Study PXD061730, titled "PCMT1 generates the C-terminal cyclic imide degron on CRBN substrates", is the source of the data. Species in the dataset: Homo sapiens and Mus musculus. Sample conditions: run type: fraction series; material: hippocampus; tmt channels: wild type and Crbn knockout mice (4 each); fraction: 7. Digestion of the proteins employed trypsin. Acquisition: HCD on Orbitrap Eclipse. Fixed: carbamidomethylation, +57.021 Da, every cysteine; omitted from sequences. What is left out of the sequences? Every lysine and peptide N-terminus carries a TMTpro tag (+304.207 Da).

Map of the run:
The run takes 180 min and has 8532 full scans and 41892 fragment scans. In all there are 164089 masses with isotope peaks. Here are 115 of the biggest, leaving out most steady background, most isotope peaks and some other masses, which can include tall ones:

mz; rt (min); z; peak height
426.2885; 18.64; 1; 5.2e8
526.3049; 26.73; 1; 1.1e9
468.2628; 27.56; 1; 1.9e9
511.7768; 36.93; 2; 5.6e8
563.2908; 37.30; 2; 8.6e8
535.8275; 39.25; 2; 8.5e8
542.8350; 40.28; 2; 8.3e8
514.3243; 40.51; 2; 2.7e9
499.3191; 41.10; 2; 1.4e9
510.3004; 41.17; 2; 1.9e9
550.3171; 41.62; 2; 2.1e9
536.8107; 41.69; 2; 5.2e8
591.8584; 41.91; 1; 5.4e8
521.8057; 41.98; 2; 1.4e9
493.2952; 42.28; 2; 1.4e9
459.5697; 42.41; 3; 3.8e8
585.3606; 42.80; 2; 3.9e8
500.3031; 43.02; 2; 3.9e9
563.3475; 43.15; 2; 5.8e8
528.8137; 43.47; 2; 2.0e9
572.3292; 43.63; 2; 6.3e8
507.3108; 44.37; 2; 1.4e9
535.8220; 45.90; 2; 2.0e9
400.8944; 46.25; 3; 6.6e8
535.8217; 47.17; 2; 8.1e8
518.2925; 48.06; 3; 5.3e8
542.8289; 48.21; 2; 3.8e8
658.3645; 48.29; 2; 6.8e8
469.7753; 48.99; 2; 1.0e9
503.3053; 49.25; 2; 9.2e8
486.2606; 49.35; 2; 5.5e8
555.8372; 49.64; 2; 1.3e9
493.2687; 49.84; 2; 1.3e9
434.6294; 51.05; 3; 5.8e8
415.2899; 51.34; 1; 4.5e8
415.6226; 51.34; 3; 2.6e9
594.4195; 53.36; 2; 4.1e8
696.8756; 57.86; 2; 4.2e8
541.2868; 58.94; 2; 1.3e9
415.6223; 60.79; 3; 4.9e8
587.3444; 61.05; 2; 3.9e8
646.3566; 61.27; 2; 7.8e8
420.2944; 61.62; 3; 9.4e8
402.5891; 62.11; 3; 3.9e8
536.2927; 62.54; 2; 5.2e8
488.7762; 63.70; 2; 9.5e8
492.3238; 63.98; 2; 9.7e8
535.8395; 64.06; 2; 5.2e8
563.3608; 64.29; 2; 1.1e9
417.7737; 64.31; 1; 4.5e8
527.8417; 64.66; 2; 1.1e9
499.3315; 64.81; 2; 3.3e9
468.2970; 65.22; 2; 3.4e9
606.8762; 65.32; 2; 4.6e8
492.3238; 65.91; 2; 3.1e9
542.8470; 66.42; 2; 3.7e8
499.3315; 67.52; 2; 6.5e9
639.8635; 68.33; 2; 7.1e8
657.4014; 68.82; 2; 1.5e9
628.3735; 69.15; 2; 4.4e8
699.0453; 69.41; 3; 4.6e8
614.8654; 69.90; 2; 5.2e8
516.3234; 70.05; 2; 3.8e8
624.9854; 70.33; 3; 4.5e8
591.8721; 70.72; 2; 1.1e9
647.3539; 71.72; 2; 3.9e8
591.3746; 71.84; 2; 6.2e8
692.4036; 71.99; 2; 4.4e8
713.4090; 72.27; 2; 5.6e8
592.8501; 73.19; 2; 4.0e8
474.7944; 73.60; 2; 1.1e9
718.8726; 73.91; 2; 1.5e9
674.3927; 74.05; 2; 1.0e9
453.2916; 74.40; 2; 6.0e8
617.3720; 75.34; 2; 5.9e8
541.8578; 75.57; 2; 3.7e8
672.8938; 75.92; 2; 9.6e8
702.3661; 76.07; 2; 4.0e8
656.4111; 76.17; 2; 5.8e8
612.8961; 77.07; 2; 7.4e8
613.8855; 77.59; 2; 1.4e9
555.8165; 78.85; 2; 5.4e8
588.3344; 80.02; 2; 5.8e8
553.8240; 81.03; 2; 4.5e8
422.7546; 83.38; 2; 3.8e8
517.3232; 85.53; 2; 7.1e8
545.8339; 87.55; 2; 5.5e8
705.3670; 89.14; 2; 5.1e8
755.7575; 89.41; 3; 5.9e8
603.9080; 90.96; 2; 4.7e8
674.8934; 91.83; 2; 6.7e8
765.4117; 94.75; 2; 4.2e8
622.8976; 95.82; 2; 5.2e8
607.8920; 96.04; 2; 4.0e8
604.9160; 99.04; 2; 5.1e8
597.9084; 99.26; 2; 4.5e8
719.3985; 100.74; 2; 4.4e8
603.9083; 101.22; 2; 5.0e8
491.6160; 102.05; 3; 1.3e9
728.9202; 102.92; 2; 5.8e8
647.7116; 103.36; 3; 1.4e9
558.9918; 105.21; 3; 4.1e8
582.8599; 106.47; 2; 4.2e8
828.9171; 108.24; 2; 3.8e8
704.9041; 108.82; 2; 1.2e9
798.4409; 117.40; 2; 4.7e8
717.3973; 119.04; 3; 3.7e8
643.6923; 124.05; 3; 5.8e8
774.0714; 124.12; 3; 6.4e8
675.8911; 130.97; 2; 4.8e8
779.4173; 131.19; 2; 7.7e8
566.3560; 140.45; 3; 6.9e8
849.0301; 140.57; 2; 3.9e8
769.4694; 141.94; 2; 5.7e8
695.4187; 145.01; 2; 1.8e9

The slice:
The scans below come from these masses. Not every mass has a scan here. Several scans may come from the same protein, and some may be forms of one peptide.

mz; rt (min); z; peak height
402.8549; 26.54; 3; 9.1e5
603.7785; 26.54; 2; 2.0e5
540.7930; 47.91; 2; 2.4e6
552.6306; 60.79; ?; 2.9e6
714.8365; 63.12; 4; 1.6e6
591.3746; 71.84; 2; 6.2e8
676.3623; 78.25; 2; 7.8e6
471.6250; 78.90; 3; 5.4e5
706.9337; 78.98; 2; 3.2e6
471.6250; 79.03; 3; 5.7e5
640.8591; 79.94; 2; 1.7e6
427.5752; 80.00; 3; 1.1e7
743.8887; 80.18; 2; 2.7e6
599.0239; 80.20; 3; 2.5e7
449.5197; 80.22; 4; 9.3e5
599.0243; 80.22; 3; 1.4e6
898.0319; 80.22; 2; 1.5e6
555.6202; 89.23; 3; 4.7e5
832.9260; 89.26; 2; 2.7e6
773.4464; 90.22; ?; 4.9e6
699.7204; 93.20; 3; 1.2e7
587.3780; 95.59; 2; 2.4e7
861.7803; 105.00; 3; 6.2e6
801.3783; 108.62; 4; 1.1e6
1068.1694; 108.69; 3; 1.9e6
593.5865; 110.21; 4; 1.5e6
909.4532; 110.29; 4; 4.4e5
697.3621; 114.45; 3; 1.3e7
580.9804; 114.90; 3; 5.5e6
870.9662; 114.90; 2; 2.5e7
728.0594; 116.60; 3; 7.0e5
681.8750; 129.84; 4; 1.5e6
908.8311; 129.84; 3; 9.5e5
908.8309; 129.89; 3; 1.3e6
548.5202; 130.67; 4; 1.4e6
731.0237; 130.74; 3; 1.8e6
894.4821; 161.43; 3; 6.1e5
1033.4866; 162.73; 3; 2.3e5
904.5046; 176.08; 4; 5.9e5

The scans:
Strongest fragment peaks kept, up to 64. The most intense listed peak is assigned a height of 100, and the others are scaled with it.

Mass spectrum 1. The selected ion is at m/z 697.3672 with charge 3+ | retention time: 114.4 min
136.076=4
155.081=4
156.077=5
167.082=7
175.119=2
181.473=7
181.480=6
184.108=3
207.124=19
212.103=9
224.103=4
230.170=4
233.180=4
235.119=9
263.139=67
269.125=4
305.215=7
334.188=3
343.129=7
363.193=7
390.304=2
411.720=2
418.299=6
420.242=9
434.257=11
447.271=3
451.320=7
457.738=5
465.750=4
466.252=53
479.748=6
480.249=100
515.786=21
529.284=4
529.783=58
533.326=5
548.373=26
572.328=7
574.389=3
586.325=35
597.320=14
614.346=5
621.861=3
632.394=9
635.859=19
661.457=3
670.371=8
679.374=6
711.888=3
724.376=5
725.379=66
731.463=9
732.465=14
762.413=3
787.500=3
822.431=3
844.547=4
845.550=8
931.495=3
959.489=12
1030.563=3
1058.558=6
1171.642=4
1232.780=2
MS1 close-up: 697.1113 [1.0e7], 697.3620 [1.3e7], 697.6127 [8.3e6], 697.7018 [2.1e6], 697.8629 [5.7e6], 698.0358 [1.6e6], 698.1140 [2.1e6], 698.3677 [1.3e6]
Fragment ions:
y2 263.139
b1 434.257
b2 597.320
b3 725.379
b4 822.431
b5 959.489
b5^2 480.249
b6 1058.558
b6^2 529.783
b7 1171.642
b7^2 586.325
b8^2 635.859
b9^2 679.374
b9-18^2 670.371
a5 931.495
a6 1030.563
internal GP 155.081
internal PN-28 184.108
internal PH-28 207.124
internal PN 212.103
internal PH 235.119
internal GPN 269.125
internal PHV 334.188
internal PHVI 447.271
immonium Y 136.076
cleaved tag 305.215
Peptide matches:
#1 EYQPHVIVSTTGPNPF, 99%
Source protein: Alpha-adducin (Add1, Q9QYC0)

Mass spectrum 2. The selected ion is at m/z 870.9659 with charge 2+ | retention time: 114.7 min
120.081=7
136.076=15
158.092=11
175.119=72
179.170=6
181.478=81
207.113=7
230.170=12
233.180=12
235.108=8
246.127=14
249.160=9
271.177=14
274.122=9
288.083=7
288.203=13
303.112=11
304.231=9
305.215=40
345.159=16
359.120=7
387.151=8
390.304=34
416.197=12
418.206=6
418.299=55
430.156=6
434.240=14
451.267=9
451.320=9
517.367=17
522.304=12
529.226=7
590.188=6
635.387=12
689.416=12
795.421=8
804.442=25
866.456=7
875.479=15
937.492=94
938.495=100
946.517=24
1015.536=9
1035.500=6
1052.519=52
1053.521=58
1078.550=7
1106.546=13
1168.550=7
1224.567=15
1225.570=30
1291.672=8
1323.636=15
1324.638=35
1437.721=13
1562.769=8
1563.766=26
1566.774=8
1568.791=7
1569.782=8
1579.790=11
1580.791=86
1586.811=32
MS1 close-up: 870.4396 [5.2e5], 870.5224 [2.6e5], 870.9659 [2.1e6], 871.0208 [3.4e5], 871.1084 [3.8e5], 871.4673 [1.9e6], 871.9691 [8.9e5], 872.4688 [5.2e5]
Fragment ions:
y1 175.119
y2 288.203
y3 451.267
y4 522.304
y5 635.387
y6 795.421
y7 866.456
y8 937.492
y9 1052.519
y11 1224.567
y12 1323.636
b1 418.299
b2 517.367
b4 689.416
b5 804.442
b6 875.479
b7 946.517
b8 1106.546
y1-17 158.092
y2-17 271.177
y3-17 434.240
y9-17 1035.500
a1 390.304
a8 1078.550
internal AY-28 207.113
internal AY 235.108
internal CI-28 246.127
internal CI 274.122
internal GDD 288.083
internal AAC 303.112
internal ACI 345.159
internal GDDA 359.120
internal VGDD 387.151
internal AACI 416.197
immonium Y 136.076
cleaved tag 305.215
y8 13C 938.495
y9 13C 1053.521
Peptide matches:
#1 LVGDDAACIAYIR, 99%
Source protein: Calcium/calmodulin-dependent protein kinase type II subunit delta (Camk2d, Q6PHZ2)

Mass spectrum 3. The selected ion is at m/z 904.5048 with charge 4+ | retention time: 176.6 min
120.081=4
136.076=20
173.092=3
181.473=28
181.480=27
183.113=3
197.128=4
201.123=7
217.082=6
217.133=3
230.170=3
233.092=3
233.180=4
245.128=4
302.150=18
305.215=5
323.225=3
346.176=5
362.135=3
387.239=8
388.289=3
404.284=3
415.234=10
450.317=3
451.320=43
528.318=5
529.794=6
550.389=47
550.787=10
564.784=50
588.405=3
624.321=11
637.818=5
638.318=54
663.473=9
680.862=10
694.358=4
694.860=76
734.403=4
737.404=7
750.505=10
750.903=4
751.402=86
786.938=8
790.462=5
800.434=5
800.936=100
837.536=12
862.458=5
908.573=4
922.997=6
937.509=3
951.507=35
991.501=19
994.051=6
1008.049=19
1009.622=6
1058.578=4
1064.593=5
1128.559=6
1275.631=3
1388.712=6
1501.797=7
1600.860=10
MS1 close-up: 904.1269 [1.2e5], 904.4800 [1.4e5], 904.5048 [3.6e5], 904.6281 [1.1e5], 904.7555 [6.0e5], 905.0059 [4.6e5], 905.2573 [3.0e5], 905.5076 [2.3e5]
Fragment ions:
y1 451.320
y2 550.389
y3 663.473
y4 750.505
y5 837.536
y6 908.573
y7 1009.622
b1 404.284
b4 734.403
b5 862.458
b6 991.501
b7 1128.559
b7^2 564.784
b8 1275.631
b8^2 638.318
b9 1388.712
b9^2 694.860
b10 1501.797
b10^2 751.402
b11 1600.860
b11^2 800.936
b13^2 922.997
b14^2 951.507
b15^2 1008.049
b16^2 1064.593
internal TA 173.092
internal VT-18 183.113
internal VP 197.128
internal VT 201.123
internal SE 217.082
internal PF-28 217.133
internal PF 245.128
internal PFG 302.150
internal PFGL 415.234
internal PFGLL 528.318
immonium F 120.081
immonium Y 136.076
cleaved tag 305.215
Peptide matches:
#1 VNSEQEHFLIVPFGLLYSEVTASSLVK, 99%
Source protein: Alpha-adducin (Add1, Q9QYC0)

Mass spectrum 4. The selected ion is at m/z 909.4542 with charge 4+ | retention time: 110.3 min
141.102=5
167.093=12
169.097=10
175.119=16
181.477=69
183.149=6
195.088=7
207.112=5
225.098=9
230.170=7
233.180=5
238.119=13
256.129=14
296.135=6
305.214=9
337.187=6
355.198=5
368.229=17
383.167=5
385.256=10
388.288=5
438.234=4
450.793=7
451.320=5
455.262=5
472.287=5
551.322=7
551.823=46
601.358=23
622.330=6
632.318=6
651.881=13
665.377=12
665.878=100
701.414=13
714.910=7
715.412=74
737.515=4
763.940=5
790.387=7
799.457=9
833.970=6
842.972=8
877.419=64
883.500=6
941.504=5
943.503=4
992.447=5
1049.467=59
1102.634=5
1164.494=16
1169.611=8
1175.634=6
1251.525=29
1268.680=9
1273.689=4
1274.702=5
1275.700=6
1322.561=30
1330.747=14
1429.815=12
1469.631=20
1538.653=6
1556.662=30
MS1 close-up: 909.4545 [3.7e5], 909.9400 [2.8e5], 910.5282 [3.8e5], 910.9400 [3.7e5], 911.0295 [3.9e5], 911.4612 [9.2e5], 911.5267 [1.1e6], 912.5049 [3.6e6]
Fragment ions:
y1 175.119
y3 385.256
y4 472.287
y5 632.318
y7 790.387
y8 877.419
y9 992.447
y10 1049.467
y11 1164.494
y12 1251.525
y13 1322.561
y14 1469.631
y15 1556.662
b1 737.515
b2^2 450.793
b4 1102.634
b4^2 551.823
b5^2 601.358
b6 1330.747
b6^2 665.878
b7 1429.815
b7^2 715.412
b8^2 763.940
b9^2 799.457
b10^2 842.972
y3-17 368.229
y4-17 455.262
y15-18 1538.653
b10-18^2 833.970
b11-18^2 883.500
internal PA-28 141.102
internal GH-28 167.093
internal PA 169.097
internal GH 195.088
internal HS 225.098
internal PAS-18 238.119
internal PAS 256.129
internal TGH 296.135
internal VPAS 355.198
internal TGHS 383.167
cleaved tag 305.214
Peptide matches:
#1 KYSDVEVPASVTGHSFASDGDSGTCSPLR, 99%
Source protein: Alpha-adducin (Add1, Q9QYC0)

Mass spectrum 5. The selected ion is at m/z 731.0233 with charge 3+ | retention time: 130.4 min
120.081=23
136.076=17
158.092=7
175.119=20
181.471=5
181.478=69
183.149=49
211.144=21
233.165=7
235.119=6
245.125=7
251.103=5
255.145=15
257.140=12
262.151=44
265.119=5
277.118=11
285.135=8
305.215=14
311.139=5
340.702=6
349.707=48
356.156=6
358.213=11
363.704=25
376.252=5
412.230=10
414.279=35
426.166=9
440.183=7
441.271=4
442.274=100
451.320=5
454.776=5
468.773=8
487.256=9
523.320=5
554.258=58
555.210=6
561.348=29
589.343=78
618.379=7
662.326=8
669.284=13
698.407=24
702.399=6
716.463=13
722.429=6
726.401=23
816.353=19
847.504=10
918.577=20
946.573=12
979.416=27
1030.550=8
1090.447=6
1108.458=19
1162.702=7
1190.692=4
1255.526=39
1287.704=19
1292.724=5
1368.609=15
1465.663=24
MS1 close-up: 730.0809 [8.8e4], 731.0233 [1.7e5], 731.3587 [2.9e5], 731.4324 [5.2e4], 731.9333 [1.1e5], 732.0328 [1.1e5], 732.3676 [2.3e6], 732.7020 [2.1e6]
Fragment ions:
y1 175.119
y2 262.151
y4 554.258
y5 669.284
y6 816.353
y7 979.416
y8 1108.458
y9 1255.526
y10 1368.609
y11 1465.663
b1 442.274
b2 589.343
b3 726.401
b3^2 363.704
b4^2 412.230
b5^2 468.773
y1-17 158.092
y2-17 245.125
y8-18 1090.447
a1 414.279
a2 561.348
a3 698.407
internal PL-28 183.149
internal PL 211.144
internal HP 235.119
internal FH-28 257.140
internal FE 277.118
internal FH 285.135
internal YF 311.139
internal PLF 358.213
internal YFD 426.166
internal FEY 440.183
internal PLFE 487.256
internal EYFD 555.210
immonium F 120.081
immonium Y 136.076
cleaved tag 305.215
Peptide matches:
#1 HFHPLFEYFDYESR, 99%
Source protein: Vacuolar protein sorting-associated protein 35 (Vps35, Q9EQH3)

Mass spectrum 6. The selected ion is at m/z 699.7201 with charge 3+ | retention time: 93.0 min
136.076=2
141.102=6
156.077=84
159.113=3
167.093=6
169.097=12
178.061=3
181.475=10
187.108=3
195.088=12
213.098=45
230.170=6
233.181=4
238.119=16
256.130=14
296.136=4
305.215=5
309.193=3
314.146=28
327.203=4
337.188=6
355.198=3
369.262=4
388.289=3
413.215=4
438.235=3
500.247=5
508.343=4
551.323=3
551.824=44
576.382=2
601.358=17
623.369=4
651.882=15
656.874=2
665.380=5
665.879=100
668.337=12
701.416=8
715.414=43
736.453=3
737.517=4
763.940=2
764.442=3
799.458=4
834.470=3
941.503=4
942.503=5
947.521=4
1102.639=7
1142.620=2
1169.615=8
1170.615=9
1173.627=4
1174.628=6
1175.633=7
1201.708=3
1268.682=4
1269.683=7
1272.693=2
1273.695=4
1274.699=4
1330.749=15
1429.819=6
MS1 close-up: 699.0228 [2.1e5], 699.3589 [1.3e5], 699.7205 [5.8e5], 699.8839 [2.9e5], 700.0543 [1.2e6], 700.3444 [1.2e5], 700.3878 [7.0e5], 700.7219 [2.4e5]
Relative to scan 4, the neutral mass is about 1537.65 Da lighter. Shared peaks include that scan's b4^2, b5^2, b6, b6^2, b7, b7^2, b8^2 and b9^2.
Fragment ions:
y1 156.077
y2 213.098
y3 314.146
y4 413.215
y5 500.247
y7 668.337
b1 737.517
b1^2 369.262
b4 1102.639
b4^2 551.824
b5 1201.708
b5^2 601.358
b6 1330.749
b6^2 665.879
b7 1429.819
b7^2 715.414
b8^2 763.940
b9^2 799.458
y2-18 195.088
y3-18 296.136
b6-18^2 656.874
internal PA-28 141.102
internal SV-28 159.113
internal PA 169.097
internal SV 187.108
internal PAS-18 238.119
internal PAS 256.130
internal VPAS 355.198
immonium Y 136.076
cleaved tag 305.215
b8^2 13C 764.442
Peptide matches:
#1 KYSDVEVPASVTGH, 99%
Source protein: Alpha-adducin (Add1, Q9QYC0)

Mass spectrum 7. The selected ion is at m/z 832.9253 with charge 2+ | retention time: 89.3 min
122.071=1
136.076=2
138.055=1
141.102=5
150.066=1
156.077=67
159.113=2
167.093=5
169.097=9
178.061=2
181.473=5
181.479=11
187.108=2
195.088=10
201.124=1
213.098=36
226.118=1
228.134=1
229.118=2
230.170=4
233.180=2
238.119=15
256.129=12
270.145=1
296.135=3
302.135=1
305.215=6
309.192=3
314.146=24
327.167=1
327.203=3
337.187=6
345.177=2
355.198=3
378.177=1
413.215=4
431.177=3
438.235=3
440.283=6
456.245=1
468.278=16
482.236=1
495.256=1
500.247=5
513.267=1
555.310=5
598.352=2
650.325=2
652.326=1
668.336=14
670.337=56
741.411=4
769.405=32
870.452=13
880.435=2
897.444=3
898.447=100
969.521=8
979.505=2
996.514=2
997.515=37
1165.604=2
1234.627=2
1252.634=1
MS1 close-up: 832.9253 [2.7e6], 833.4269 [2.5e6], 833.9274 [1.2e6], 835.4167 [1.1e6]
Compared with scan 6, the neutral mass is about 432.30 Da lighter. The peaks in common include that scan's y1, y2, y3, y4, y5 and y7. Moved by the same mass: scan 6's b4 to 670.337 (b3 here), b5 to 769.405 (b4 here), b6 to 898.447 (b5 here), b7 to 997.515 (b6 here).
Fragment ions:
y1 156.077
y2 213.098
y3 314.146
y4 413.215
y5 500.247
y7 668.336
b1 468.278
b2 555.310
b3 670.337
b4 769.405
b5 898.447
b6 997.515
b8 1165.604
b9 1252.634
y2-18 195.088
y3-18 296.135
y5-18 482.236
y7-18 650.325
b3-18 652.326
b5-18 880.435
b6-18 979.505
b9-18 1234.627
a1 440.283
a4 741.411
a5 870.452
a6 969.521
internal PA-28 141.102
internal SV-28 159.113
internal PA 169.097
internal SV 187.108
internal VT 201.124
internal VE 229.118
internal PAS-18 238.119
internal PAS 256.129
internal SDV 302.135
internal SVTG 345.177
internal VPAS 355.198
internal SDVE 431.177
internal PASVT 456.245
internal PASVTG 513.267
immonium Y 136.076
cleaved tag 305.215
Peptide matches:
#1 YSDVEVPASVTGH, 99%
Source protein: Alpha-adducin (Add1, Q9QYC0)

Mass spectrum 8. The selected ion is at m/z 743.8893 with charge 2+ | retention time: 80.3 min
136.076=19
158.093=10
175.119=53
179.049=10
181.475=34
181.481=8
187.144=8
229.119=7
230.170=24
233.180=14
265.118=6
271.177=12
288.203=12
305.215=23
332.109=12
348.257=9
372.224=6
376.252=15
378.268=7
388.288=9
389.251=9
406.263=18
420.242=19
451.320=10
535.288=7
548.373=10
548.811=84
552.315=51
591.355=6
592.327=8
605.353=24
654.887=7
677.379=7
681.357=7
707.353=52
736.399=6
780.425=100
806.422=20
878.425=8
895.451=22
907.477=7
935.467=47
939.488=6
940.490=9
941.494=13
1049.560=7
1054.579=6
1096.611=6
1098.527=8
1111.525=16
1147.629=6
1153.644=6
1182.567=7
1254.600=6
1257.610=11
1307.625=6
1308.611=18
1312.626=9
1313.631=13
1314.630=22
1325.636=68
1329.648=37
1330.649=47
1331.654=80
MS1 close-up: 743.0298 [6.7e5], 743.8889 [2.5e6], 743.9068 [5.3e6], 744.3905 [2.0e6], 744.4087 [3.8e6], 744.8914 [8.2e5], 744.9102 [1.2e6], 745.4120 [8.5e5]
Fragment ions:
y1 175.119
y2 288.203
y3 389.251
y4 552.315
y5 681.357
y6 780.425
y7 895.451
y9 1111.525
b1 376.252
b3 592.327
b4 707.353
b5 806.422
b6 935.467
b7 1098.527
y1-17 158.093
y2-17 271.177
y3-17 372.224
y4-17 535.288
y7-17 878.425
a1 348.257
internal SED 332.109
immonium Y 136.076
cleaved tag 305.215
Peptide matches:
#1 ASEDVEYTLR, 99%
Source protein: Proton myo-inositol cotransporter (Slc2a13, Q3UHK1)

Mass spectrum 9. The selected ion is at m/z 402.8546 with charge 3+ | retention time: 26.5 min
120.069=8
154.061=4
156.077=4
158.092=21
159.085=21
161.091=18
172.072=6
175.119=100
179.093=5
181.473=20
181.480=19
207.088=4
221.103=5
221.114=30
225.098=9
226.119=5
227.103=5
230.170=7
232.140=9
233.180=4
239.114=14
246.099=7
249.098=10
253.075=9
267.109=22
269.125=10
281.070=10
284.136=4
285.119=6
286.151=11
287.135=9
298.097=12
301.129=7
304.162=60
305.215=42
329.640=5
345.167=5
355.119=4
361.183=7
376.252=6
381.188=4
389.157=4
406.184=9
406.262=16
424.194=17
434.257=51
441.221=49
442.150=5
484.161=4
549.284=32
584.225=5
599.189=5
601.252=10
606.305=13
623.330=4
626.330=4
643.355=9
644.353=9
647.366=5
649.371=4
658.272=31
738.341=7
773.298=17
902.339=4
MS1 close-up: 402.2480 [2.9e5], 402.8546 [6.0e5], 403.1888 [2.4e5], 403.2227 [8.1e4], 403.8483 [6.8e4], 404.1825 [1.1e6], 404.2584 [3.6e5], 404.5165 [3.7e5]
Fragment ions:
y1 175.119
y2 304.162
y3 441.221
y3^2 221.114
y4 601.252
y4^2 301.129
y5 658.272
y5^2 329.640
y6 773.298
b1 434.257
b2 549.284
b3 606.305
y1-17 158.092
y2-18 286.151
y2-17 287.135
y3-17 424.194
y4-17 584.225
a1 406.262
internal HE-28 239.114
internal HE-18 249.098
internal HE 267.109
internal CH 298.097
internal GCH 355.119
internal GCHE 484.161
cleaved tag 305.215
Peptide matches:
#1 EDGCHER, 99%
Source protein: Myelin transcription factor 1-like protein (Myt1l, P97500)

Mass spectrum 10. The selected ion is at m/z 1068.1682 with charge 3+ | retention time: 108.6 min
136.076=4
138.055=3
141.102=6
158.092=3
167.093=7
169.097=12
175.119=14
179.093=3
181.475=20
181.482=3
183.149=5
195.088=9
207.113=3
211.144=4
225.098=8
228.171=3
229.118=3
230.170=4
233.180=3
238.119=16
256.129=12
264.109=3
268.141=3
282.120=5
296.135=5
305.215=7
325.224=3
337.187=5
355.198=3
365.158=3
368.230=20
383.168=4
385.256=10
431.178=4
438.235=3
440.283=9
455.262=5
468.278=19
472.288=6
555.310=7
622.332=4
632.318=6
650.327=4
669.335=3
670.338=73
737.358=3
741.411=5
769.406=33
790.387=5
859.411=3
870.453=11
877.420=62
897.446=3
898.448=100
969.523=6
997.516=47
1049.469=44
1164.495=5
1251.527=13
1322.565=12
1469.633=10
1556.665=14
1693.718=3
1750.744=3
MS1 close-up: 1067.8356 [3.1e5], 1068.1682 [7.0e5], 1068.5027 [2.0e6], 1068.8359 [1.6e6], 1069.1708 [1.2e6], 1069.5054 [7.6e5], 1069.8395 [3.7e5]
Compared with scan 4, this peptide measures about 432.30 Da lighter. Recurring here: scan 4's y7, y8, y10, y11, y12, y13, y14 and y15. Moved by the same mass: that scan's b4 to 670.338 (b3 here), b6 to 898.448 (b5 here), b7 to 997.516 (b6 here).
Fragment ions:
y1 175.119
y3 385.256
y4 472.288
y5 632.318
y7 790.387
y8 877.420
y10 1049.469
y11 1164.495
y12 1251.527
y13 1322.565
y14 1469.633
y15 1556.665
y16 1693.718
y17 1750.744
b1 468.278
b2 555.310
b3 670.338
b4 769.406
b5 898.448
b6 997.516
y1-17 158.092
y3-17 368.230
y4-17 455.262
y8-18 859.411
a1 440.283
a4 741.411
a5 870.453
a6 969.523
internal PA-28 141.102
internal GH-28 167.093
internal PA 169.097
internal PL-28 183.149
internal GH 195.088
internal PL 211.144
internal HS 225.098
internal VE 229.118
internal PAS-18 238.119
internal PAS 256.129
internal GHS-18 264.109
internal GHS 282.120
internal TGH 296.135
internal VPAS 355.198
internal TGHS 383.168
internal SDVE 431.178
immonium Y 136.076
cleaved tag 305.215
Peptide matches:
#1 YSDVEVPASVTGHSFASDGDSGTCSPLR, 99%
Source protein: Alpha-adducin (Add1, Q9QYC0)

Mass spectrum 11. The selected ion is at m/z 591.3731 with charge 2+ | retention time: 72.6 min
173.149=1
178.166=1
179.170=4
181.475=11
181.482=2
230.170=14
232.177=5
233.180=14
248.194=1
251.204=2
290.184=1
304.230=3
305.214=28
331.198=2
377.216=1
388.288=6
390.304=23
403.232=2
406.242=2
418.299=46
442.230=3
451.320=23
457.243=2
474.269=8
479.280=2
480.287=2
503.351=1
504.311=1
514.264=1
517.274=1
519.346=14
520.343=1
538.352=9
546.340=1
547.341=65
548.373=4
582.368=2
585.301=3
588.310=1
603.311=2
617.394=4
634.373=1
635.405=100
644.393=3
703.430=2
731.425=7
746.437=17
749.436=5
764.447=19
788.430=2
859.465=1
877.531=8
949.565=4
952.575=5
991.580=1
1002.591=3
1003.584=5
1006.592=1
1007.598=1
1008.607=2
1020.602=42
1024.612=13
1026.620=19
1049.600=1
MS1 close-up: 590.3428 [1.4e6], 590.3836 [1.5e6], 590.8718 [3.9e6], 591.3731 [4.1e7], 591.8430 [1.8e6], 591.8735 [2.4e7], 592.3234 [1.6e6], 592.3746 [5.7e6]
Fragment ions: none made
Peptide matches: unidentified

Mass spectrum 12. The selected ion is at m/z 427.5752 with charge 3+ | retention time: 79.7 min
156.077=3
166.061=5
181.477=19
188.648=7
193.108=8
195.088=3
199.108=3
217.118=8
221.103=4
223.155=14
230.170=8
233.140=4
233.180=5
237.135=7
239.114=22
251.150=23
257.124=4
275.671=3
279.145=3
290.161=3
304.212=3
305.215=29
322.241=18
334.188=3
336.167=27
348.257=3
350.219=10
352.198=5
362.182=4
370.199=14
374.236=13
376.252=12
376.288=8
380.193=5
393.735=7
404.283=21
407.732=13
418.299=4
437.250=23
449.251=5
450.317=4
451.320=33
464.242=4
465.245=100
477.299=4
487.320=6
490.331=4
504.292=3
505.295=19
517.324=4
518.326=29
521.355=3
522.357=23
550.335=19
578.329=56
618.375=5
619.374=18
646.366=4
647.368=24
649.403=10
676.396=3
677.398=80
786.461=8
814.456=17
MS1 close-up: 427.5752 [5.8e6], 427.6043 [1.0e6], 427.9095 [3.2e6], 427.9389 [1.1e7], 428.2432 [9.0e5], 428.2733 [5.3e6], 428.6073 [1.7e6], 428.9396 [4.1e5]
Fragment ions:
y2 217.118
y6^2 352.198
b1 465.245
b2 578.329
b3 677.398
b4 814.456
b4^2 407.732
y2-18 199.108
y3-18 336.167
y4-18 449.251
a1 437.250
a2 550.335
a3 649.403
a4 786.461
internal HT-18 221.103
internal HI-28 223.155
internal VH 237.135
internal HT 239.114
internal HI 251.150
internal IVH 350.219
cleaved tag 305.215
Peptide matches:
#1 CIVHIHTP, 95%
Source protein: Alpha-adducin (Add1, Q9QYC0)

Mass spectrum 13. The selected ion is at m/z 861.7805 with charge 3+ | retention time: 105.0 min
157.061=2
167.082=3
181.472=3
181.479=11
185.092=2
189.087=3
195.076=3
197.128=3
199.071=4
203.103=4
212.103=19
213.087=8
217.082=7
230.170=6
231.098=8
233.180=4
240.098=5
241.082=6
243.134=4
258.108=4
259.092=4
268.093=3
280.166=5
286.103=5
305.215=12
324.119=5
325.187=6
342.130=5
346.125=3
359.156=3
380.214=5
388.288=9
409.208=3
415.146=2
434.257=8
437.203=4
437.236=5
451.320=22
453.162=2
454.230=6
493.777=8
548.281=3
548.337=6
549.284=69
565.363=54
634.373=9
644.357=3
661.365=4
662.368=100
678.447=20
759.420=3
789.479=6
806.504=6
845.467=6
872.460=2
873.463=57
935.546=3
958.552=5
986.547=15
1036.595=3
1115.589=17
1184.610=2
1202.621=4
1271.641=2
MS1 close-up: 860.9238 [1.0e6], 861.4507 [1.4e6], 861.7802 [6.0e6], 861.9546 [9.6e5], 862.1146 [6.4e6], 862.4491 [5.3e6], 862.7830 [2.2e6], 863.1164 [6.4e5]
Fragment ions:
y1 451.320
y2 565.363
y3 678.447
y4 806.504
y5 935.546
y6 1036.595
b1 434.257
b2 549.284
b3 662.368
b4 759.420
b5 873.463
b6 986.547
b7 1115.589
b8 1202.621
y2-17 548.337
y4-17 789.479
b3-18 644.357
b8-18 1184.610
b9-18 1271.641
a3 634.373
a5 845.467
a6 958.552
internal ES-28 189.087
internal ES-18 199.071
internal ET-28 203.103
internal PN 212.103
internal ET-18 213.087
internal ES 217.082
internal ET 231.098
internal EQ-18 240.098
internal EE-18 241.082
internal LE 243.134
internal EQ 258.108
internal EE 259.092
internal LPN 325.187
internal SEE 346.125
internal TEQ 359.156
internal PNLE 454.230
cleaved tag 305.215
Peptide matches:
#1 EDLPNLESSEETEQINK, 99%
Source protein: Vacuolar protein sorting-associated protein 35 (Vps35, Q9EQH3)

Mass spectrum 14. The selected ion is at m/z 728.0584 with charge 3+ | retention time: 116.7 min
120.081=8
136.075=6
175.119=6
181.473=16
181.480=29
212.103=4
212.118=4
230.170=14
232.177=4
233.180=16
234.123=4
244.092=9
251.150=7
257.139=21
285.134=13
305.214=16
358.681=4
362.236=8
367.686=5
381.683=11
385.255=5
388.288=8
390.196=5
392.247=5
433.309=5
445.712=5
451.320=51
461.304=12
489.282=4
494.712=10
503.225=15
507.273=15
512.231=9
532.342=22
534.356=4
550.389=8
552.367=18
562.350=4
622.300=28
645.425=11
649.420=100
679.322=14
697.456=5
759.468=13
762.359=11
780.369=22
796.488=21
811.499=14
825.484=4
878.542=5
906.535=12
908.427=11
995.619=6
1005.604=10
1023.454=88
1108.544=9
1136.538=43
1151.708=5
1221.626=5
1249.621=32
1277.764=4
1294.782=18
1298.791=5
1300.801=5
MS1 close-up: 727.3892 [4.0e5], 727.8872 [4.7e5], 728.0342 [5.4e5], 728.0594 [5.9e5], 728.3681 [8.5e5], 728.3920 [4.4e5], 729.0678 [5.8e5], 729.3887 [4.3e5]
Fragment ions:
y1 451.320
y2 552.367
y3 649.420
y4 796.488
b1 392.247
b2 507.273
b3 622.300
b4 679.322
b5 780.369
b6 908.427
b7 1023.454
b8 1136.538
b9 1249.621
y1-18 433.309
y2-18 534.356
b5-18 762.359
a8 1108.544
a9 1221.626
internal QD 244.092
internal LH 251.150
internal HF-28 257.139
internal HF 285.134
immonium F 120.081
cleaved tag 305.214
Peptide matches:
#1 SDDGTQDLLHFPTK, 99%
Source protein: PR domain zinc finger protein 10 (Prdm10, Q3UTQ7)

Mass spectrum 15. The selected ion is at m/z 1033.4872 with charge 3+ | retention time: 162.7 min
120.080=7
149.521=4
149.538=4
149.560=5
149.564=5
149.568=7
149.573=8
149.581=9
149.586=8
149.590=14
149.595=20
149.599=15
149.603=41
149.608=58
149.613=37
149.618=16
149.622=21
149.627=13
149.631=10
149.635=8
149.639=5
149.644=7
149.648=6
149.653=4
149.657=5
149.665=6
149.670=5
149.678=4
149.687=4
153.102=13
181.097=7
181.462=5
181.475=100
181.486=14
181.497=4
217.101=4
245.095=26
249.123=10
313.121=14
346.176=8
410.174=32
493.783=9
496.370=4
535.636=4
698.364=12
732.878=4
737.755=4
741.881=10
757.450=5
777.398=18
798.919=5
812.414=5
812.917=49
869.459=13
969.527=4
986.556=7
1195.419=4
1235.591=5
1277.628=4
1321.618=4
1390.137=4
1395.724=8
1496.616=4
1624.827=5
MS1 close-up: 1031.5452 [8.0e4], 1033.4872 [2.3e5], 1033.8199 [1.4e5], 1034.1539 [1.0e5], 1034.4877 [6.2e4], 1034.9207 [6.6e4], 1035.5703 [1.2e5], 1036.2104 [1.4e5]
Fragment ions:
y2 313.121
y3 410.174
b6 986.556
b6^2 493.783
b9 1395.724
b9^2 698.364
b10^2 741.881
b11^2 777.398
b12 1624.827
b12^2 812.917
b13^2 869.459
y2-64 249.123
y3-64 346.176
b4-17 757.450
b6-17 969.527
b10-18^2 732.878
immonium F 120.080
Peptide matches:
#1 AELRPDFFDSAAIIEDDSGFGMPM[+15.9949]F, 90%
Source protein: Cohesin subunit SA-1 (Stag1, Q9D3E6)

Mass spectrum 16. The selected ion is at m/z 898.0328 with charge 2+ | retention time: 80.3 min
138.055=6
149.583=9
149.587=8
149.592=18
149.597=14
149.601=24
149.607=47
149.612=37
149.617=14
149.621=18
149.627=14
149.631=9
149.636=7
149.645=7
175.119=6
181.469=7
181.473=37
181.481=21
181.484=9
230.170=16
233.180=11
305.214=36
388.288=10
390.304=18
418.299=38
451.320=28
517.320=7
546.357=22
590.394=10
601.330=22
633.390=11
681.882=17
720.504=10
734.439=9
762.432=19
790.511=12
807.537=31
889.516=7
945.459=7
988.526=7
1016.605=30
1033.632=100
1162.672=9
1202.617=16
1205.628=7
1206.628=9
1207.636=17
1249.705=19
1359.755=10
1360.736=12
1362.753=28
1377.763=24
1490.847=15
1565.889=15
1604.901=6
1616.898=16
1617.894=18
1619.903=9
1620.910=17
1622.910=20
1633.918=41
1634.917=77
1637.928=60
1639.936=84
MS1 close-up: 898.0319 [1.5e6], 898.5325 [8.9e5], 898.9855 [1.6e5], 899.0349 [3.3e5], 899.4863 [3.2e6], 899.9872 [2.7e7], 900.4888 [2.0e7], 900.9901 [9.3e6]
Fragment ions:
y1 451.320
y3 720.504
y4 807.537
y6 1033.632
y6^2 517.320
y7 1162.672
y8 1249.705
y9 1377.763
b1 418.299
b2 546.357
b3 633.390
b4 762.432
b6 988.526
y2-17 590.394
y4-17 790.511
y6-17 1016.605
y9-18 1359.755
y9-17 1360.736
a1 390.304
a4 734.439
prec-17^2 889.516
cleaved tag 305.214
Peptide matches:
#1 LQSEPESIRK, 99%
Source protein: Clathrin light chain A (Clta, O08585)

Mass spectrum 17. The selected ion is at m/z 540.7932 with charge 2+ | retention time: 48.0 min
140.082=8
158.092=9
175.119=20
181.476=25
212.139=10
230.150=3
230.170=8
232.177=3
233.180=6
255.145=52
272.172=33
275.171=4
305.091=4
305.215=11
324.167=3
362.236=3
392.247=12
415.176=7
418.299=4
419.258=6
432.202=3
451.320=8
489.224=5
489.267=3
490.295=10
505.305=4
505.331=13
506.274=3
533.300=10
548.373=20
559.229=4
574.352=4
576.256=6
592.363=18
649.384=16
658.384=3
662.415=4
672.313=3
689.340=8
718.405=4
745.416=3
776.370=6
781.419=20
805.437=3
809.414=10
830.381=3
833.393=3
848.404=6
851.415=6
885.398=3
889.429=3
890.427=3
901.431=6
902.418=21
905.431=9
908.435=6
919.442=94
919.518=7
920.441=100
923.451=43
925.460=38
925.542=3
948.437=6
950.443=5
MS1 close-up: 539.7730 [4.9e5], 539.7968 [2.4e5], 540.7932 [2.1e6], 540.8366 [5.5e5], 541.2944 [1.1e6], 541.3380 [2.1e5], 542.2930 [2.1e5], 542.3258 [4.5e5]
Fragment ions:
y1 175.119
y2 272.172
y3 432.202
y4 489.224
y5 576.256
y6 689.340
b1 392.247
b2 505.331
b3 592.363
b4 649.384
b5 809.414
y1-17 158.092
y2-17 255.145
y3-17 415.176
y5-17 559.229
y6-17 672.313
b3-18 574.352
a5 781.419
internal SGC 305.091
cleaved tag 305.215
Peptide matches:
#1 SLSGCPR, 99%
Source protein: Myelin transcription factor 1-like protein (Myt1l, P97500) (or a close relative)

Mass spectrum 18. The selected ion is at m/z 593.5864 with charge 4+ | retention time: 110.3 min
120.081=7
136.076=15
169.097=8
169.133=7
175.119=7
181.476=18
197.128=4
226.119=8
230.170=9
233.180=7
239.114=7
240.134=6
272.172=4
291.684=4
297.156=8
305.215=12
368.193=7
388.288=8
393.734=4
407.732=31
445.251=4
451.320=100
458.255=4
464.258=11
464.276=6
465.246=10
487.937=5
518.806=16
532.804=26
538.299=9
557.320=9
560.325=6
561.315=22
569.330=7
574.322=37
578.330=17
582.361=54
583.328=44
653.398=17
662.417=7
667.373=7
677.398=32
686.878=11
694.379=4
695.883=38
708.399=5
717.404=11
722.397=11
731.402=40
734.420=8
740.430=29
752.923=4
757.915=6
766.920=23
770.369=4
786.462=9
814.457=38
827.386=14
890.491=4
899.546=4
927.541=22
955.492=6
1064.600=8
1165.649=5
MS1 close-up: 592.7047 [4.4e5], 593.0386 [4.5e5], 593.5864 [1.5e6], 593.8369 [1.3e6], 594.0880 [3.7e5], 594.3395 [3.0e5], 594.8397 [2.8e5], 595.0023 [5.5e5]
Compared with scan 12, this peptide measures about 1090.61 Da heavier. Recurring here: scan 12's b1, b2, b3, b4 and b4^2.
Fragment ions:
y1 451.320
y2 582.361
y2^2 291.684
y3 653.398
y4 740.430
b1 465.246
b2 578.330
b3 677.398
b4 814.457
b4^2 407.732
b5 927.541
b5^2 464.276
b6 1064.600
b6^2 532.804
b7 1165.649
b7^2 583.328
b9^2 667.373
b9^3 445.251
b10^2 695.883
b10^3 464.258
b11^2 731.402
b11^3 487.937
b12^2 766.920
b2-18 560.325
b7-18^2 574.322
b10-18^2 686.878
b11-18^2 722.397
b12-18^2 757.915
a4 786.462
a5 899.546
internal PA 169.097
internal PAG 226.119
internal HT 239.114
internal PAGA 297.156
internal PAGAA 368.193
cleaved tag 305.215
Peptide matches:
#1 CIVHIHTPAGAAVSAMK, 99%
Source protein: Alpha-adducin (Add1, Q9QYC0)

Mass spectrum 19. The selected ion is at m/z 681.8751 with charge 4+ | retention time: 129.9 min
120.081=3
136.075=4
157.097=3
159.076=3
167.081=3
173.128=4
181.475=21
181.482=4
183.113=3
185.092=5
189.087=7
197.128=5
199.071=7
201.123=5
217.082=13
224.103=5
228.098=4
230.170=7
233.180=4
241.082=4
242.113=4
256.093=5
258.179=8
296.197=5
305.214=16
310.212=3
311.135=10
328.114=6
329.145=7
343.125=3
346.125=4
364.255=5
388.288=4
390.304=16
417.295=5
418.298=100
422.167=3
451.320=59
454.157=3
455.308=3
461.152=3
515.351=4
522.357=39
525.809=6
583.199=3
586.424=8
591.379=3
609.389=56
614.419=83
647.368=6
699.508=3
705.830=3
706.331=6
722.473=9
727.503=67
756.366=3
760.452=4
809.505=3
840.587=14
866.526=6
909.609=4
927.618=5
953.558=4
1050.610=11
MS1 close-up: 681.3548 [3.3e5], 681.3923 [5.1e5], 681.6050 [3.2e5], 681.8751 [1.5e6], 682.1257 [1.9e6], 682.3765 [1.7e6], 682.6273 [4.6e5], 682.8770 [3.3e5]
Fragment ions:
y1 451.320
y2 522.357
y3 609.389
y4 722.473
y5 809.505
y6 866.526
y7 953.558
y8 1050.610
y8^2 525.809
b1 418.298
b2 515.351
b3 614.419
b4 727.503
b5 840.587
b6 927.618
y3-18 591.379
y3-18^2 296.197
b6-18 909.609
a1 390.304
a3 586.424
a4 699.508
internal PS-28 157.097
internal TG 159.076
internal PS-18 167.081
internal LS-28 173.128
internal LS-18 183.113
internal PS 185.092
internal SE-28 189.087
internal PV 197.128
internal SE-18 199.071
internal LS 201.123
internal SE 217.082
internal PSG-18 224.103
internal PSG 242.113
internal PVL 310.212
internal SEE-18 328.114
internal PSGS 329.145
internal SEE 346.125
internal SEED 461.152
cleaved tag 305.214
Peptide matches:
#1 IPVLLSEEDTGSEPSGSLSAK, 99%
Source protein: Tau-tubulin kinase 1 (Ttbk1, Q6PCN3)

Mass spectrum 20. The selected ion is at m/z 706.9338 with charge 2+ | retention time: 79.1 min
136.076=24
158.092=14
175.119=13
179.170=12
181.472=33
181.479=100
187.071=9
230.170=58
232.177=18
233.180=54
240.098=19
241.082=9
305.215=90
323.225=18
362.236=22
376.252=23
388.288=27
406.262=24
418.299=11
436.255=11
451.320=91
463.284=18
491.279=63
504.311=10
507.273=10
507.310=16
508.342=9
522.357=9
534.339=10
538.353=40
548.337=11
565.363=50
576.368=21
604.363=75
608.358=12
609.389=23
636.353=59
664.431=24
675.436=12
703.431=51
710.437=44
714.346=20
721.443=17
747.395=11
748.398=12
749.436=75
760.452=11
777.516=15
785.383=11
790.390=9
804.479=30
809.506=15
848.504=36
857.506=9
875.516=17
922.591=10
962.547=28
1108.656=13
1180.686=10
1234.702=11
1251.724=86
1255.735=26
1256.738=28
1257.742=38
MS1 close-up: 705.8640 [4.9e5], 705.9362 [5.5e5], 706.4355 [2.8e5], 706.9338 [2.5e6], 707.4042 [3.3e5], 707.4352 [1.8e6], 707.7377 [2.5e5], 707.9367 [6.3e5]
Fragment ions:
y1 451.320
y2 538.353
y3 609.389
y4 710.437
y5 809.506
y6 922.591
b1 362.236
b2 491.279
b3 604.363
b4 703.431
b5 804.479
b6 875.516
b7 962.547
b6-18 857.506
a2 463.284
a3 576.368
a4 675.436
cleaved tag 305.215
Peptide matches:
#1 GELVTASK, 99%
Source protein: Alpha-adducin (Add1, Q9QYC0)

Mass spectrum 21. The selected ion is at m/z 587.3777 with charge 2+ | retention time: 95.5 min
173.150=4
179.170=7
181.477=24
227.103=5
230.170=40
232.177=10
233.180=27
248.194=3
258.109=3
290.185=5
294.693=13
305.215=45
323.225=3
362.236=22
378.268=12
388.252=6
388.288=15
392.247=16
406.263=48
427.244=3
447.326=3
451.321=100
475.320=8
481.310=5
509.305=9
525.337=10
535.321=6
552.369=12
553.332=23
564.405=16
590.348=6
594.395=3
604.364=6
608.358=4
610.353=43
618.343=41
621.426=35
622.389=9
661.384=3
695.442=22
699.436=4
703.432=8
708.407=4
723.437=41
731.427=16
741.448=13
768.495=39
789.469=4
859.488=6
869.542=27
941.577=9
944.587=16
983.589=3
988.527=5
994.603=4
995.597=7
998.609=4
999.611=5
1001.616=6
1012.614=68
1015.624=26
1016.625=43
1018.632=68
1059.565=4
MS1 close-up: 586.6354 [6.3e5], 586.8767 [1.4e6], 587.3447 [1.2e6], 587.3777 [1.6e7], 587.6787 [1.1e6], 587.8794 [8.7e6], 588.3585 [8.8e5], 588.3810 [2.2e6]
Fragment ions: none made
Peptide matches: unassigned

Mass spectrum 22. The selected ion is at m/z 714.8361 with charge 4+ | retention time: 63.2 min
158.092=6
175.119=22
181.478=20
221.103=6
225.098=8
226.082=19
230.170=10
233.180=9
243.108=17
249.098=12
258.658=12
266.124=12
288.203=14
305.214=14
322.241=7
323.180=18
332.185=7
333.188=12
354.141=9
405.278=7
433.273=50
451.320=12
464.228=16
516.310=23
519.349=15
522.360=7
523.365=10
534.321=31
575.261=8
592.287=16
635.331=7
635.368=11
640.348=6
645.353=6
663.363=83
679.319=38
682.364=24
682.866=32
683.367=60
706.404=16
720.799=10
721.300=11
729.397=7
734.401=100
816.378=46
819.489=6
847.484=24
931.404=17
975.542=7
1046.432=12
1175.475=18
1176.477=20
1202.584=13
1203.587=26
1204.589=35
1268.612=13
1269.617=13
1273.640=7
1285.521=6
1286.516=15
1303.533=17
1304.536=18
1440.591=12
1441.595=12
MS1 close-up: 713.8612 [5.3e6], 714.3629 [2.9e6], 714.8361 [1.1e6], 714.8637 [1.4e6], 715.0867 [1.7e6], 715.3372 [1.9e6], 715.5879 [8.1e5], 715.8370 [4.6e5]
Fragment ions:
y1 175.119
y3 333.188
y4 464.228
y5 592.287
y6 679.319
y7 816.378
y8 931.404
y9 1046.432
y10 1175.475
y11 1303.533
y12 1440.591
y12^2 720.799
b1 433.273
b2 534.321
b3 663.363
b4 734.401
b5 847.484
b6 975.542
y1-17 158.092
y5-17 575.261
y11-18 1285.521
y11-17 1286.516
b2-18 516.310
b3-18 645.353
a1 405.278
a3 635.368
a4 706.404
a5 819.489
internal HS 225.098
internal QN 243.108
internal QH 266.124
cleaved tag 305.214
y12^2 13C 721.300
y10 13C 1176.477
y11 13C 1304.536
y12 13C 1441.595
Peptide matches:
#1 QTEALQNQAQHQEDDHSQMGTR, 99%
Source protein: Isoform 2 of Pyridoxal-dependent decarboxylase domain-containing protein 1 (Pdxdc1, Q99K01-2)

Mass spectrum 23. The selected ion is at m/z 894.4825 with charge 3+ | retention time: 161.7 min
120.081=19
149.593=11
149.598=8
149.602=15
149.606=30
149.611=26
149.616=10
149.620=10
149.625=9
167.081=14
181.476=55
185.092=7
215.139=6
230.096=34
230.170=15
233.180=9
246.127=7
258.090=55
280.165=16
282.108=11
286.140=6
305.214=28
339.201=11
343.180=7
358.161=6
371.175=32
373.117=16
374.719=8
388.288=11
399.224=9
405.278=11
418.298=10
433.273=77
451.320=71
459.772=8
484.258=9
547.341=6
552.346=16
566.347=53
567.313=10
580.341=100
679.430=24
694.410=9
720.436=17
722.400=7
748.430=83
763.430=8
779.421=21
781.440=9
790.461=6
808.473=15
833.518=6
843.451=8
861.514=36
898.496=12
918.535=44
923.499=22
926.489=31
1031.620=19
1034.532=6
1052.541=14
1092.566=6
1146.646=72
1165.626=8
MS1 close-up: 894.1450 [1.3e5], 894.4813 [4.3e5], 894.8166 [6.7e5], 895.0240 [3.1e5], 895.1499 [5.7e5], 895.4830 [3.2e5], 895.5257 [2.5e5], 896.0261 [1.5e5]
Fragment ions:
y1 451.320
y2 566.347
y3 679.430
y4 808.473
y5 923.499
y6 1052.541
y7 1165.626
b1 433.273
b2 580.341
b4 748.430
b5 861.514
b6 918.535
b7 1031.620
b8 1146.646
y4-18 790.461
y6-18 1034.532
a1 405.278
a2 552.346
a4 720.436
a5 833.518
internal PC-28 230.096
internal PC 258.090
internal GLD 286.140
internal PALG 339.201
internal LED 358.161
internal PCL 371.175
internal DPC 373.117
internal LGLD 399.224
internal PCLL 484.258
internal PALGLD 567.313
immonium F 120.081
cleaved tag 305.214
Peptide matches:
#1 QFPALGLDPCLLEDELDK, 99%
Source protein: Sodium-dependent neutral amino acid transporter SLC6A17 (Slc6a17, Q8BJI1)

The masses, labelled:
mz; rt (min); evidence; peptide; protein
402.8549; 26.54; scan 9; EDGCHER; Myt1l
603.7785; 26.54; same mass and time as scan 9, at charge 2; EDGCHER; Myt1l
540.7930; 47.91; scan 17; SLSGCPR; Myt1l (or a close relative)
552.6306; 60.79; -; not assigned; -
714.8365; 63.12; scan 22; QTEALQNQAQHQEDDHSQMGTR; Pdxdc1
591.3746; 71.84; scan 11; not assigned; -
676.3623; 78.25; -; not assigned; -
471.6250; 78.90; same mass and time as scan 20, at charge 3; GELVTASK; Add1
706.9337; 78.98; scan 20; GELVTASK; Add1
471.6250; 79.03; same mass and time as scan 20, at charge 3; GELVTASK; Add1
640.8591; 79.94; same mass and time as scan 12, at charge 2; CIVHIHTP; Add1
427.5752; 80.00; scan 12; CIVHIHTP; Add1
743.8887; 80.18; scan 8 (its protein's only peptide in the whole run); ASEDVEYTLR; Slc2a13 (rests on one peptide)
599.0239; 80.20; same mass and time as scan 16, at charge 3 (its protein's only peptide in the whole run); LQSEPESIRK; Clta (rests on one peptide)
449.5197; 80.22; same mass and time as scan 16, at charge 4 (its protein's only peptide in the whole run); LQSEPESIRK; Clta (rests on one peptide)
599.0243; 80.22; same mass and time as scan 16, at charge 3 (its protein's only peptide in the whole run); LQSEPESIRK; Clta (rests on one peptide)
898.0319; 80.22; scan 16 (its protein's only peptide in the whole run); LQSEPESIRK; Clta (rests on one peptide)
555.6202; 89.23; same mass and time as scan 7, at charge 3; YSDVEVPASVTGH; Add1
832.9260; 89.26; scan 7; YSDVEVPASVTGH; Add1
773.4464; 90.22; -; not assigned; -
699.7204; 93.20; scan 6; KYSDVEVPASVTGH; Add1
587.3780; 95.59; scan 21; not assigned; -
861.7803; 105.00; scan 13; EDLPNLESSEETEQINK; Vps35
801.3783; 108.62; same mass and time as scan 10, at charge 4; YSDVEVPASVTGHSFASDGDSGTCSPLR; Add1
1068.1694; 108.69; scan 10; YSDVEVPASVTGHSFASDGDSGTCSPLR; Add1
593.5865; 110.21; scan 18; CIVHIHTPAGAAVSAMK; Add1
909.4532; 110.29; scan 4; KYSDVEVPASVTGHSFASDGDSGTCSPLR; Add1
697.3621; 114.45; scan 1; EYQPHVIVSTTGPNPF; Add1
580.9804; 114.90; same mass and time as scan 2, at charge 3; LVGDDAACIAYIR; Camk2d
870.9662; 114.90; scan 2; LVGDDAACIAYIR; Camk2d
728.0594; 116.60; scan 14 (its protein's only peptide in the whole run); SDDGTQDLLHFPTK; Prdm10 (rests on one peptide)
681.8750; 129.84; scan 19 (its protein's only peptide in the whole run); IPVLLSEEDTGSEPSGSLSAK; Ttbk1 (rests on one peptide)
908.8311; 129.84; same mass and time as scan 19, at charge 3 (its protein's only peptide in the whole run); IPVLLSEEDTGSEPSGSLSAK; Ttbk1 (rests on one peptide)
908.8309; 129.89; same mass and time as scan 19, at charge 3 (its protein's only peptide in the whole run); IPVLLSEEDTGSEPSGSLSAK; Ttbk1 (rests on one peptide)
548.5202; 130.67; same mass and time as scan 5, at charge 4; HFHPLFEYFDYESR; Vps35
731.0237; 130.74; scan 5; HFHPLFEYFDYESR; Vps35
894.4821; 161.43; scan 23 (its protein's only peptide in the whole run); QFPALGLDPCLLEDELDK; Slc6a17 (rests on one peptide)
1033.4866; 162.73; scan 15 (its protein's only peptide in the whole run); AELRPDFFDSAAIIEDDSGFGMPM[+15.9949]F; Stag1 (rests on one peptide)
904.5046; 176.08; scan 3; VNSEQEHFLIVPFGLLYSEVTASSLVK; Add1

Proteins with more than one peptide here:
- Scans 1, 3, 4, 6, 7, 10, 12, 18 and 20: 9 peptides of Alpha-adducin (Add1, Q9QYC0). These scans cover residues 173-199, 236-252, 406-434, 536-543 and 549-564 of its 735 residues.
- Scans 5 and 13: 2 peptides of Vacuolar protein sorting-associated protein 35 (Vps35, Q9EQH3). These scans cover residues 420-433 and 752-768 of its 796 residues.
- Scans 9 and 17: 2 peptides of Myelin transcription factor 1-like protein (Myt1l, P97500). These scans cover residues 403-409 and 926-932 of its 1187 residues. 1 of the peptides could also come from a close relative.